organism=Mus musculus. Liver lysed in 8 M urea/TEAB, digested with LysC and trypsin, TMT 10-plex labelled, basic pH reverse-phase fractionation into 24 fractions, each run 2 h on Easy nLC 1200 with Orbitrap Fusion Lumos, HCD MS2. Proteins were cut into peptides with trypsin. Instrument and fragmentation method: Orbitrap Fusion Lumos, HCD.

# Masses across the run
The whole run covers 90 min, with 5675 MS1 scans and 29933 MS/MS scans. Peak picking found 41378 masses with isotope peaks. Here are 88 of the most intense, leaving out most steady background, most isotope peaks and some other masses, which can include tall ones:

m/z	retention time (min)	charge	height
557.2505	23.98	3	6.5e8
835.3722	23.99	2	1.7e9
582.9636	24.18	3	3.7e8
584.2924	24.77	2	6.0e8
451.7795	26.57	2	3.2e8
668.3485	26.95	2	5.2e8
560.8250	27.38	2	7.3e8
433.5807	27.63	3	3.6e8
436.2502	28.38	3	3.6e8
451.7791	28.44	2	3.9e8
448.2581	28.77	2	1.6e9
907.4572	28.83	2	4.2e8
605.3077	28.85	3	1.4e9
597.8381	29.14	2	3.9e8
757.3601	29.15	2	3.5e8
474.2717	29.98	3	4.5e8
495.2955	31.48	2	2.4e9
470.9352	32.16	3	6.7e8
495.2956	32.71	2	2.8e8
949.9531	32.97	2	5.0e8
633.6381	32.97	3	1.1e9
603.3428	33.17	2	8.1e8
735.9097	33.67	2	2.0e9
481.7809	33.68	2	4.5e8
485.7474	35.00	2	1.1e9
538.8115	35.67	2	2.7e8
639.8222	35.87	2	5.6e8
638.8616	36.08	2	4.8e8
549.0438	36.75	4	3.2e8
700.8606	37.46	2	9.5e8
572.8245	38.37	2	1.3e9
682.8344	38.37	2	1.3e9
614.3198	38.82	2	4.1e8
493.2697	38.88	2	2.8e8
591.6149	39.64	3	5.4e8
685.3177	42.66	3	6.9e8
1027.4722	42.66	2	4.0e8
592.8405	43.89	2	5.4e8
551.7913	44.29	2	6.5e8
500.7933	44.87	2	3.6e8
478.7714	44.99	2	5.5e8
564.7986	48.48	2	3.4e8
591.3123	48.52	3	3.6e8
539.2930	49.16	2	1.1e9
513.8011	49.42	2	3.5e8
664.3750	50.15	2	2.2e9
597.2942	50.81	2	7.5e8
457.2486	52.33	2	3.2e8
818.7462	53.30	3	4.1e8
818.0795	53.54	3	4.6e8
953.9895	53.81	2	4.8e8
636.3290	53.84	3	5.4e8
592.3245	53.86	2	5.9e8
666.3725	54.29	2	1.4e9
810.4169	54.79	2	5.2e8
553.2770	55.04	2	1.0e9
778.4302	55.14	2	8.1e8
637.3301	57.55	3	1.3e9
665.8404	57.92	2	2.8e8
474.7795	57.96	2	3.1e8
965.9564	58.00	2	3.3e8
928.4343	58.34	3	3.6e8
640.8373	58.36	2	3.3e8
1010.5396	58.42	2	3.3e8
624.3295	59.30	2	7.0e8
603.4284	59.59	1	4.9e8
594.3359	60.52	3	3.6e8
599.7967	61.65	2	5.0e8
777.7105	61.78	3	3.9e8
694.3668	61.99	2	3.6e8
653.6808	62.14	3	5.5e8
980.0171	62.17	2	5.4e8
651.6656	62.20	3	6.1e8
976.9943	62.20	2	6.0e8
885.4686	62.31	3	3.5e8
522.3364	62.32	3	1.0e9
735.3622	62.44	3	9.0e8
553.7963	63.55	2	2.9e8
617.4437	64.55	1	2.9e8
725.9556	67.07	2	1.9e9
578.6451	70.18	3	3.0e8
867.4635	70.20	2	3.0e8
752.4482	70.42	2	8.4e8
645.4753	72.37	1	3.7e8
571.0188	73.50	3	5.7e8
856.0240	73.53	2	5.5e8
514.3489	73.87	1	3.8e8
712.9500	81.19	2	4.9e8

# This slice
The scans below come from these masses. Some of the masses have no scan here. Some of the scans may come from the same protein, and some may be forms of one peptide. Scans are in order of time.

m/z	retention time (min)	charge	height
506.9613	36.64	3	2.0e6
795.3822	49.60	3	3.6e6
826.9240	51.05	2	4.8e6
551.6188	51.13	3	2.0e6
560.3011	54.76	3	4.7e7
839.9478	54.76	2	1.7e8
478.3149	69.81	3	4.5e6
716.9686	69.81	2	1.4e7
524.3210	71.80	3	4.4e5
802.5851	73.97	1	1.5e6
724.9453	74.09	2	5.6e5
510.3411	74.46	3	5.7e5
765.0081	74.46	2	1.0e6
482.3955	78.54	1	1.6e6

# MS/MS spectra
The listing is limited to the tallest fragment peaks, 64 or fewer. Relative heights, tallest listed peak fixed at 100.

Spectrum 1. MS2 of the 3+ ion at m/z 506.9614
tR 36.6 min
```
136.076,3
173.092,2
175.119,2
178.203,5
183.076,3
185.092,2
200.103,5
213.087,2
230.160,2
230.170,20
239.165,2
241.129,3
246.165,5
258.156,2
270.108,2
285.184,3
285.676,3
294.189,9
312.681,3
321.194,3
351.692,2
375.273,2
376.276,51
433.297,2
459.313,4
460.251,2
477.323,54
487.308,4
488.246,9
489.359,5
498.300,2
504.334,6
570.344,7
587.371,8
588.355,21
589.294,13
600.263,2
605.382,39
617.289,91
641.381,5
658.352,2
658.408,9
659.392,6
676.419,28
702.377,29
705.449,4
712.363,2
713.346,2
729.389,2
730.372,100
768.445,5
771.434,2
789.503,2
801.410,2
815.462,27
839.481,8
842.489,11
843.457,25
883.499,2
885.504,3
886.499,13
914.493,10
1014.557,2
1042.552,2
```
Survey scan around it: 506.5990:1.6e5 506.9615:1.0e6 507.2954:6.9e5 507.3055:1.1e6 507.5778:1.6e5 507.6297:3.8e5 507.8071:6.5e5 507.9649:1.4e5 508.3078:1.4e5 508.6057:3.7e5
Candidates, best first:
  TRTEELIAQTK(tmt), 99%
Source protein: Neurolysin, mitochondrial (Nln, Q91YP2)
Interpreted peaks:
internal-AQ: 200.10
a2: 230.16
intact tag: 230.17
y2++: 239.17
b2-NH3: 241.13
b2: 258.16
y3-H2O++: 294.19
y1: 376.28
y2-H2O: 459.31
a4: 460.25
y2: 477.32
b4: 488.25
y3-H2O: 587.37
y3-NH3: 588.36
a5: 589.29
b5-NH3: 600.26
y3: 605.38
b5: 617.29
y4-H2O: 658.41
y4-NH3: 659.39
y4: 676.42
a6: 702.38
b6-H2O: 712.36
b6-NH3: 713.35
b6: 730.37
y5: 789.50
a7: 815.46
b7: 843.46
a8: 886.50
b8: 914.49
a9: 1014.56
b9: 1042.55

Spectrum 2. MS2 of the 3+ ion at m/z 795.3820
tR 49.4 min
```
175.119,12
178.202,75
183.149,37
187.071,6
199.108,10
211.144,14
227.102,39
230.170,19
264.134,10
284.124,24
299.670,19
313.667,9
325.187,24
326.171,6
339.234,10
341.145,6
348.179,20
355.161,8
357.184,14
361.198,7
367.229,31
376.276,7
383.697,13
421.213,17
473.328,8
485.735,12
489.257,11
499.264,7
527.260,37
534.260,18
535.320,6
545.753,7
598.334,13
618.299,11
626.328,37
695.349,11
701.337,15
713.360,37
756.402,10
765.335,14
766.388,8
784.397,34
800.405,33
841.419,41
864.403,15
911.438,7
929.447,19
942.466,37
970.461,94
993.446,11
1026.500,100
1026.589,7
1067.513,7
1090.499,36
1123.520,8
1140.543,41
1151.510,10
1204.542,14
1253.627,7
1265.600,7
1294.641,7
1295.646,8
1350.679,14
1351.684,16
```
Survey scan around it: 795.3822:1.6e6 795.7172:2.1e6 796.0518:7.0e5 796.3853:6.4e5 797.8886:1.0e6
Candidates, best first:
  (tmt)-HC(cam)VSAGEPINPEVM(ox)EQWR, 99%
Source protein: Acyl-coenzyme A synthetase ACSM3, mitochondrial (Acsm3, Q3UNX5)
Interpreted peaks:
y1: 175.12
internal-PI-CO: 183.15
internal-GE: 187.07
internal-EP-CO: 199.11
internal-PI: 211.14
internal-EP: 227.10
intact tag: 230.17
b2++: 264.13
internal-GEP: 284.12
b3++: 313.67
internal-PIN: 325.19
internal-PEV: 326.17
a1: 339.23
internal-NPE: 341.15
b4-H2O++: 348.18
internal-AGEP: 355.16
b4++: 357.18
y2: 361.20
b1: 367.23
b5-H2O++: 383.70
b6++: 421.21
b7++: 485.74
y3: 489.26
a2: 499.26
b2: 527.26
b8++: 534.26
y8++: 545.75
a3: 598.33
y4: 618.30
b3: 626.33
b4-H2O: 695.35
y5-CH4SO: 701.34
b4: 713.36
a5: 756.40
y5: 765.34
b5-H2O: 766.39
b5: 784.40
y6-CH4SO: 800.41
b6: 841.42
y6: 864.40
y16++: 929.45
a7: 942.47
b7: 970.46
y7: 993.45
y8-CH4SO: 1026.50
b8: 1067.51
y8: 1090.50
y9-CH4SO: 1140.54
y9: 1204.54
y10-CH4SO: 1253.63
b10: 1294.64
b10 M+1: 1295.65
y11-CH4SO: 1350.68
y11-CH4SO M+1: 1351.68

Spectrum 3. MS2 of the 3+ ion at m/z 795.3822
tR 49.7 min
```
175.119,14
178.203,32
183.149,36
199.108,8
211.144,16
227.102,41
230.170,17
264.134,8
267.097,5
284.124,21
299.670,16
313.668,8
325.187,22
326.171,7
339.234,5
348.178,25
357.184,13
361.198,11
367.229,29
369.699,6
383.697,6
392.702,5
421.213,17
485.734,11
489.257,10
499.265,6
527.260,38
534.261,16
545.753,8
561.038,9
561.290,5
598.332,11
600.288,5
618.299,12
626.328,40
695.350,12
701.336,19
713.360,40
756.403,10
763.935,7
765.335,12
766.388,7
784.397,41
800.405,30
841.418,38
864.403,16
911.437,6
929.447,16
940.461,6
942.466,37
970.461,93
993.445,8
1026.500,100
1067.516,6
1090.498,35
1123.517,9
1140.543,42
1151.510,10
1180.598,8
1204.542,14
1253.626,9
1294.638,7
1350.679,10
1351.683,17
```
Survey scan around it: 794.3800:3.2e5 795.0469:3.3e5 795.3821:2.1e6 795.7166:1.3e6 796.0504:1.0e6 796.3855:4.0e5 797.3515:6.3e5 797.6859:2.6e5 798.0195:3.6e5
The same precursor as scan 2 and at about the same time. Recurring here: that scan's y4, y5, y6, y7, y8, y8++, y9 and y16++.
Candidates, best first:
  (tmt)-HC(cam)VSAGEPINPEVM(ox)EQWR, 99%
Source protein: Acyl-coenzyme A synthetase ACSM3, mitochondrial (Acsm3, Q3UNX5)
Interpreted peaks:
y1: 175.12
internal-PI-CO: 183.15
internal-EP-CO: 199.11
internal-PI: 211.14
internal-EP: 227.10
intact tag: 230.17
b2++: 264.13
internal-GEP: 284.12
b3++: 313.67
internal-PIN: 325.19
internal-PEV: 326.17
a1: 339.23
b4-H2O++: 348.18
b4++: 357.18
y2: 361.20
b1: 367.23
b5-H2O++: 383.70
b5++: 392.70
b6++: 421.21
b7++: 485.73
y3: 489.26
a2: 499.27
b2: 527.26
b8++: 534.26
y8++: 545.75
a3: 598.33
y4-H2O: 600.29
y4: 618.30
b3: 626.33
b4-H2O: 695.35
y5-CH4SO: 701.34
b4: 713.36
a5: 756.40
y5: 765.34
b5-H2O: 766.39
b5: 784.40
y6-CH4SO: 800.41
b6: 841.42
y6: 864.40
y16++: 929.45
a7: 942.47
b7: 970.46
y7: 993.45
y8-CH4SO: 1026.50
b8: 1067.52
y8: 1090.50
y9-CH4SO: 1140.54
b9: 1180.60
y9: 1204.54
y10-CH4SO: 1253.63
b10: 1294.64
y11-CH4SO: 1350.68

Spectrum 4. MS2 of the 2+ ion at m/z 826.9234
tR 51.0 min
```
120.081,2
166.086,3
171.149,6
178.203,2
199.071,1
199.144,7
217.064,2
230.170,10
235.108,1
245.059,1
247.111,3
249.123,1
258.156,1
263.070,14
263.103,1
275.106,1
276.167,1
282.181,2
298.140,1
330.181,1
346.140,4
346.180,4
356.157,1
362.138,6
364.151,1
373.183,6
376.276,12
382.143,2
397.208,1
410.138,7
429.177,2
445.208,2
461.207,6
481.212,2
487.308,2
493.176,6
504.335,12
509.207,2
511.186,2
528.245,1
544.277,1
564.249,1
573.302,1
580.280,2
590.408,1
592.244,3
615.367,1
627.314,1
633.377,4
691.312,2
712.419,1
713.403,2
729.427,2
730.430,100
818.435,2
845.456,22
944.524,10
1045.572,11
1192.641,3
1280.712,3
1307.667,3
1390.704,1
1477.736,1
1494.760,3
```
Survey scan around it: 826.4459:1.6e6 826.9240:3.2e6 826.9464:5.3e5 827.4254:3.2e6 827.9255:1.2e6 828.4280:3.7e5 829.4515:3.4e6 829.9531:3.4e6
Candidates, best first:
  VVM(ox)DFTVDPEQK(tmt), 99%
Source protein: Small ribosomal subunit protein mS39 (Ptcd3, Q14C51)
Interpreted peaks:
imm. F: 120.08
a2: 171.15
b2: 199.14
intact tag: 230.17
internal-DF-CO: 235.11
internal-VM(ox): 247.11
internal-FT: 249.12
internal-M(ox)D: 263.07
internal-DF: 263.10
b3-CH4SO: 282.18
internal-DFT-H2O: 346.14
b3: 346.18
internal-VM(ox)D: 362.14
internal-DFT: 364.15
y1: 376.28
b4-CH4SO: 397.21
internal-M(ox)DF: 410.14
b4: 461.21
y2-NH3: 487.31
y2: 504.34
internal-VM(ox)DF: 509.21
internal-M(ox)DFT: 511.19
b5-CH4SO: 544.28
y3-H2O: 615.37
y3: 633.38
b6-H2O: 691.31
y4-H2O: 712.42
y4-NH3: 713.40
y4: 730.43
y5: 845.46
y6: 944.52
y7: 1045.57
y8: 1192.64
y9: 1307.67
y10-CH4SO: 1390.70

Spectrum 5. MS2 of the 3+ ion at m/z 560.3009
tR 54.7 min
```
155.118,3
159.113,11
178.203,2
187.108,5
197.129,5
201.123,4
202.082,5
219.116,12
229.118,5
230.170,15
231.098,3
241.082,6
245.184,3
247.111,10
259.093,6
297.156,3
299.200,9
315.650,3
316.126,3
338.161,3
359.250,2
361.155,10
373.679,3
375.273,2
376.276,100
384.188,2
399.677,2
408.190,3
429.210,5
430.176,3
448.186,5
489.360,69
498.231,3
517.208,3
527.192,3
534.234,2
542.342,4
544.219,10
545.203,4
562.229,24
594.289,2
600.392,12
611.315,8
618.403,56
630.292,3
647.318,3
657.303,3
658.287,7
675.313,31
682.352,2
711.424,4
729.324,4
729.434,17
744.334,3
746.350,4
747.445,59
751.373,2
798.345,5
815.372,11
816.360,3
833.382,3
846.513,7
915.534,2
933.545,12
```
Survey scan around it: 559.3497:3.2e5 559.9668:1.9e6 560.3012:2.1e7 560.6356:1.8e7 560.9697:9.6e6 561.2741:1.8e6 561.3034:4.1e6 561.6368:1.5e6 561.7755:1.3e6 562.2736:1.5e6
Candidates, best first:
  M(ox)VNSNLASVEELK(tmt), 99%
Source protein: Pyruvate dehydrogenase E1 component subunit alpha, somatic form, mitochondrial (Pdha1, P35486)
Interpreted peaks:
internal-SV-CO: 159.11
internal-SV: 187.11
internal-VE-CO: 201.12
internal-NS: 202.08
a2: 219.12
internal-VE: 229.12
intact tag: 230.17
internal-EE-CO: 231.10
internal-EE-H2O: 241.08
y2++: 245.18
b2: 247.11
internal-EE: 259.09
b3-CH4SO: 297.16
internal-NSN: 316.13
y1-NH3: 359.25
b3: 361.16
y1: 376.28
b4-CH4SO: 384.19
internal-NSNL: 429.21
b4-H2O: 430.18
b4: 448.19
y2: 489.36
b5-CH4SO: 498.23
a5: 534.23
b5-H2O: 544.22
b5-NH3: 545.20
b5: 562.23
y3-H2O: 600.39
b6-CH4SO: 611.32
y3: 618.40
a6: 647.32
b6-H2O: 657.30
b6-NH3: 658.29
b6: 675.31
b7-CH4SO: 682.35
b7-NH3: 729.32
y4-H2O: 729.43
b7: 746.35
y4: 747.45
b8-H2O: 815.37
b8-NH3: 816.36
b8: 833.38
y5: 846.51
y6-H2O: 915.53
y6: 933.55

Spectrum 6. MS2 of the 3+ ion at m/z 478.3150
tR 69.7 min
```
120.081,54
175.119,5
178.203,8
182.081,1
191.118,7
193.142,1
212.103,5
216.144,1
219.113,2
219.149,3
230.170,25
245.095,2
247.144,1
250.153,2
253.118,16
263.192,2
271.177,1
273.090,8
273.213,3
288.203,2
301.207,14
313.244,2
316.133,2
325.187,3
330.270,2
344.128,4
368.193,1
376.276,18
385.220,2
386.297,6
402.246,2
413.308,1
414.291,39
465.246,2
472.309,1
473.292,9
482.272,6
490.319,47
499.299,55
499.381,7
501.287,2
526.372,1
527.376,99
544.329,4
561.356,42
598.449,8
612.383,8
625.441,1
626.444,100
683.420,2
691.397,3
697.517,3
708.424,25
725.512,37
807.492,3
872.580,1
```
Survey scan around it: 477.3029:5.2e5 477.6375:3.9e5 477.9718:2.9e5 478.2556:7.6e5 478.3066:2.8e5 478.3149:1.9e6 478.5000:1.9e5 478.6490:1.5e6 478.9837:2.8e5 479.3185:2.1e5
Candidates, best first:
  (tmt)-AILVVFANK(tmt), 99%
Source protein: ADP-ribosylation factor-like protein 1 (Arl1, P61211)
Interpreted peaks:
imm. F: 120.08
internal-FA-CO: 191.12
internal-FA: 219.11
internal-VF-CO: 219.15
intact tag: 230.17
internal-VF: 247.14
a1: 273.21
b1: 301.21
y1: 376.28
a2: 386.30
b2: 414.29
precursor-H2O+++: 472.31
y2-NH3: 473.29
y2: 490.32
a3: 499.38
b3: 527.38
y3-NH3: 544.33
y3: 561.36
a4: 598.45
b4: 626.44
y4-NH3: 691.40
a5: 697.52
y4: 708.42
b5: 725.51
y5: 807.49
b6: 872.58

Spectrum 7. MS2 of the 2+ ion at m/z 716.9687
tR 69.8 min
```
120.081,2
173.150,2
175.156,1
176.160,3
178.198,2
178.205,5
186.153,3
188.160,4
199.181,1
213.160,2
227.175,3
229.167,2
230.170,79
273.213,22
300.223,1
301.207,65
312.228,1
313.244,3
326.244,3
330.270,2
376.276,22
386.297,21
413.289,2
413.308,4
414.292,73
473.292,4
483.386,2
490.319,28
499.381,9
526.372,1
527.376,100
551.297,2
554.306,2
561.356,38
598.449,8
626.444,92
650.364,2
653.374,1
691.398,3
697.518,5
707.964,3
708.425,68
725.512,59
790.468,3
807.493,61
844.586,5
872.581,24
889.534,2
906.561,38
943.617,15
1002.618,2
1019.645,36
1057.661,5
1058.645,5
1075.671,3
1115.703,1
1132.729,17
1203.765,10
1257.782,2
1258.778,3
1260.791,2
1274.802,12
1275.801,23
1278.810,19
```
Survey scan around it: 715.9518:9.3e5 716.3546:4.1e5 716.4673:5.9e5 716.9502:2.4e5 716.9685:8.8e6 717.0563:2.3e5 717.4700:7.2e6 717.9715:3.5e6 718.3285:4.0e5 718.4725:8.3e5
Same neutral mass as scan 6, at another charge and at about the same time. Recurring here: scan 6's b4, b5, b6, y1, y2, y3, y4 and y5.
Candidates, best first:
  (tmt)-AILVVFANK(tmt), 99%
Source protein: ADP-ribosylation factor-like protein 1 (Arl1, P61211)
Interpreted peaks:
imm. F: 120.08
internal-IL-CO: 199.18
internal-LV: 213.16
internal-IL: 227.18
intact tag: 230.17
a1: 273.21
b1: 301.21
internal-LVV: 312.23
internal-ILV: 326.24
y1: 376.28
a2: 386.30
b2: 414.29
y2-NH3: 473.29
y2: 490.32
a3: 499.38
b3: 527.38
y3: 561.36
a4: 598.45
b4: 626.44
y4-NH3: 691.40
a5: 697.52
precursor-H2O++: 707.96
y4: 708.43
b5: 725.51
y5-NH3: 790.47
y5: 807.49
a6: 844.59
b6: 872.58
y6-NH3: 889.53
y6: 906.56
b7: 943.62
y7-NH3: 1002.62
y7: 1019.65
b8: 1057.66
y8-NH3: 1115.70
y8: 1132.73

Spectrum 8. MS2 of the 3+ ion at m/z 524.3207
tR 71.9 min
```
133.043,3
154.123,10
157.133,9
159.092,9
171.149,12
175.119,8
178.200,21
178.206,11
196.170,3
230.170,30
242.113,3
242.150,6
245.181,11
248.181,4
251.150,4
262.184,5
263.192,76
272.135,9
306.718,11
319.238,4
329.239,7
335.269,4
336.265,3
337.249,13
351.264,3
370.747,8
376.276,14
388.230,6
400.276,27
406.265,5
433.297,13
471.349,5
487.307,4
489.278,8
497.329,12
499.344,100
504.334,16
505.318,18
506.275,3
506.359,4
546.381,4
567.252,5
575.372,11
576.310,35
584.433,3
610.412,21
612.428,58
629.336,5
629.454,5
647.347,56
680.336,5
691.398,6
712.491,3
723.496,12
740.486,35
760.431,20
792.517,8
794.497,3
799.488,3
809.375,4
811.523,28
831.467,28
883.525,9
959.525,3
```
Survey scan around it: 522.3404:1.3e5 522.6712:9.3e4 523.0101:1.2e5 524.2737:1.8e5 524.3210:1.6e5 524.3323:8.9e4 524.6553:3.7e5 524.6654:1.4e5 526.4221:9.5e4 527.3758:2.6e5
Candidates, best first:
  (tmt)-VAVLQALASTVNR, 99%
Source protein: Small ribosomal subunit protein mS39 (Ptcd3, Q14C51)
Interpreted peaks:
y1: 175.12
intact tag: 230.17
internal-LQ: 242.15
y2-NH3: 272.14
b1: 329.24
y3: 388.23
b2: 400.28
a3: 471.35
y4: 489.28
b3: 499.34
y5: 576.31
a4: 584.43
b4: 612.43
y6-H2O: 629.34
y6: 647.35
a5: 712.49
b5: 740.49
y7: 760.43
b6-NH3: 794.50
b6: 811.52
y8: 831.47
y9: 959.53

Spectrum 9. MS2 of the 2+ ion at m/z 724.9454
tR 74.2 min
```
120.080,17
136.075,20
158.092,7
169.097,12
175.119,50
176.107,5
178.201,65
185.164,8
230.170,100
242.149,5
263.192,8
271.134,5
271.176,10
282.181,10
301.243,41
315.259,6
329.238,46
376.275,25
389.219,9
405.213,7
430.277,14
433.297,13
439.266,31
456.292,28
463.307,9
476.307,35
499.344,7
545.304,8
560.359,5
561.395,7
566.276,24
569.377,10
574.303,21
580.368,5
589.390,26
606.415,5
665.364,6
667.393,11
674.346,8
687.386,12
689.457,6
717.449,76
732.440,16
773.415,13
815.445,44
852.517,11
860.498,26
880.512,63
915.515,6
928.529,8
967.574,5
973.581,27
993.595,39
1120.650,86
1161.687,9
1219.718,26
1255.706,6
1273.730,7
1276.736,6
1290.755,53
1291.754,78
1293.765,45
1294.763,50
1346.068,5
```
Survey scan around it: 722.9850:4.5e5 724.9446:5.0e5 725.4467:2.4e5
Candidates, best first:
  (tmt)-VFLQYLPAIR, 99%
Source protein: Guanine nucleotide-binding protein subunit alpha-13 (Gna13, P27601)
Interpreted peaks:
imm. F: 120.08
imm. Y: 136.08
y1-NH3: 158.09
internal-PA: 169.10
y1: 175.12
intact tag: 230.17
internal-LQ: 242.15
y2-NH3: 271.18
internal-LPA: 282.18
a1: 301.24
b1: 329.24
internal-FLQ: 389.22
internal-LQY: 405.21
y4-NH3: 439.27
y4: 456.29
b2: 476.31
a3: 561.40
y5: 569.38
b3: 589.39
a4: 689.46
b4: 717.45
y6: 732.44
a5: 852.52
y7: 860.50
b5: 880.51
y8: 973.58
b6: 993.60
y9: 1120.65
b8: 1161.69

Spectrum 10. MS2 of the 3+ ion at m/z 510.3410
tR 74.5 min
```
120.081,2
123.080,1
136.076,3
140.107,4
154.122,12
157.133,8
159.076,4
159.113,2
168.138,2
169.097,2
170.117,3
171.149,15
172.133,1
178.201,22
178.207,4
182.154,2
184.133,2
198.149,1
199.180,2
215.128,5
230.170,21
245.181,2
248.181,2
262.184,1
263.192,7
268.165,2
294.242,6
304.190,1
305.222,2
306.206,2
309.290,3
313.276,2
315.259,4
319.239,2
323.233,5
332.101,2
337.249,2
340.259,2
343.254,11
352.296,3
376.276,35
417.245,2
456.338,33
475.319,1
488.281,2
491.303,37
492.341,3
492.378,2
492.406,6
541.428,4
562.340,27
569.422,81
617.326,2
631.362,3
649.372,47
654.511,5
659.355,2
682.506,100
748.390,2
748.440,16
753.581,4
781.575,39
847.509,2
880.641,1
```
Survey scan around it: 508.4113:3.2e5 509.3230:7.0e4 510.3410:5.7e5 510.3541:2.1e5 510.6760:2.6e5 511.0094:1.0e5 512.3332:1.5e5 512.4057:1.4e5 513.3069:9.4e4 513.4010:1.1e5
Candidates, best first:
  (tmt)-ILILVVSADK(tmt), 99%
Source protein: Diphosphomevalonate decarboxylase (Mvd, Q99JF5)
Interpreted peaks:
internal-SA: 159.08
intact tag: 230.17
a1: 315.26
internal-LIL: 340.26
b1: 343.25
y1: 376.28
b2: 456.34
y2: 491.30
a3: 541.43
y3: 562.34
b3: 569.42
y4-H2O: 631.36
y4: 649.37
a4: 654.51
b4: 682.51
y5: 748.44
a5: 753.58
b5: 781.58
y6: 847.51
b6: 880.64

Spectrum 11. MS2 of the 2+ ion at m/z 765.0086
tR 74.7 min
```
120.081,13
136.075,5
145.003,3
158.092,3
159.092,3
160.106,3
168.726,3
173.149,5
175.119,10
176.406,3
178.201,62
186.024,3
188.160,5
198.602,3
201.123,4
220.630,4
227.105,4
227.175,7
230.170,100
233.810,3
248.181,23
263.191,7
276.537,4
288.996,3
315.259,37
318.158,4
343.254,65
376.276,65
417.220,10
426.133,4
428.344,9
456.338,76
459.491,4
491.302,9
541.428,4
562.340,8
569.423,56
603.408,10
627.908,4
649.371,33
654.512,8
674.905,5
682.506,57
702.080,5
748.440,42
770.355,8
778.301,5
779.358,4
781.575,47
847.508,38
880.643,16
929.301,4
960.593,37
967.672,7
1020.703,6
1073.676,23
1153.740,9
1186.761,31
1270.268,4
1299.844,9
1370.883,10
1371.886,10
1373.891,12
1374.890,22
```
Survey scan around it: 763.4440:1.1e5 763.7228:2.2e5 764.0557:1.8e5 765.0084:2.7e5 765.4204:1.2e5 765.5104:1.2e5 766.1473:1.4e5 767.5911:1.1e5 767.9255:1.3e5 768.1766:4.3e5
The same neutral mass as scan 10, in a different charge state and at about the same time. Recurring here: scan 10's b5, b6, y1, y2, y3, y4, y5 and y6.
Candidates, best first:
  (tmt)-ILILVVSADK(tmt), 99%
Source protein: Diphosphomevalonate decarboxylase (Mvd, Q99JF5)
Interpreted peaks:
internal-LI: 227.18
intact tag: 230.17
a1: 315.26
b1: 343.25
y1: 376.28
a2: 428.34
b2: 456.34
y2: 491.30
a3: 541.43
y3: 562.34
b3: 569.42
y4: 649.37
a4: 654.51
b4: 682.51
y5: 748.44
b5: 781.58
y6: 847.51
b6: 880.64
y7: 960.59
b7: 967.67
b8-H2O: 1020.70
y8: 1073.68
b9: 1153.74
y9: 1186.76

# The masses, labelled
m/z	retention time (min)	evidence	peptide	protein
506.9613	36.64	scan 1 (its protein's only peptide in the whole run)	TRTEELIAQTK(tmt)	Nln (rests on one peptide)
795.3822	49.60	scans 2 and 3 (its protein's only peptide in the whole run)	(tmt)-HC(cam)VSAGEPINPEVM(ox)EQWR	Acsm3 (rests on one peptide)
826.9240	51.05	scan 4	VVM(ox)DFTVDPEQK(tmt)	Ptcd3
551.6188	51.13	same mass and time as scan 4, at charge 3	VVM(ox)DFTVDPEQK(tmt)	Ptcd3
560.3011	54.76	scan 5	M(ox)VNSNLASVEELK(tmt)	Pdha1
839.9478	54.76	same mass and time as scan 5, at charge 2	M(ox)VNSNLASVEELK(tmt)	Pdha1
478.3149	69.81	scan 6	(tmt)-AILVVFANK(tmt)	Arl1
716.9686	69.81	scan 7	(tmt)-AILVVFANK(tmt)	Arl1
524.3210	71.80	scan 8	(tmt)-VAVLQALASTVNR	Ptcd3
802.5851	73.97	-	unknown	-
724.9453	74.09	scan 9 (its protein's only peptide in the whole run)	(tmt)-VFLQYLPAIR	Gna13 (rests on one peptide)
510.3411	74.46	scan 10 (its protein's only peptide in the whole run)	(tmt)-ILILVVSADK(tmt)	Mvd (rests on one peptide)
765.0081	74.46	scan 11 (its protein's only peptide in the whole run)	(tmt)-ILILVVSADK(tmt)	Mvd (rests on one peptide)
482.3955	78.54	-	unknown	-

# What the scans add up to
- Scans 4 and 8: 2 peptides of Small ribosomal subunit protein mS39 (Ptcd3, Q14C51). These scans cover residues 69-81 and 649-660 of its 685 residues.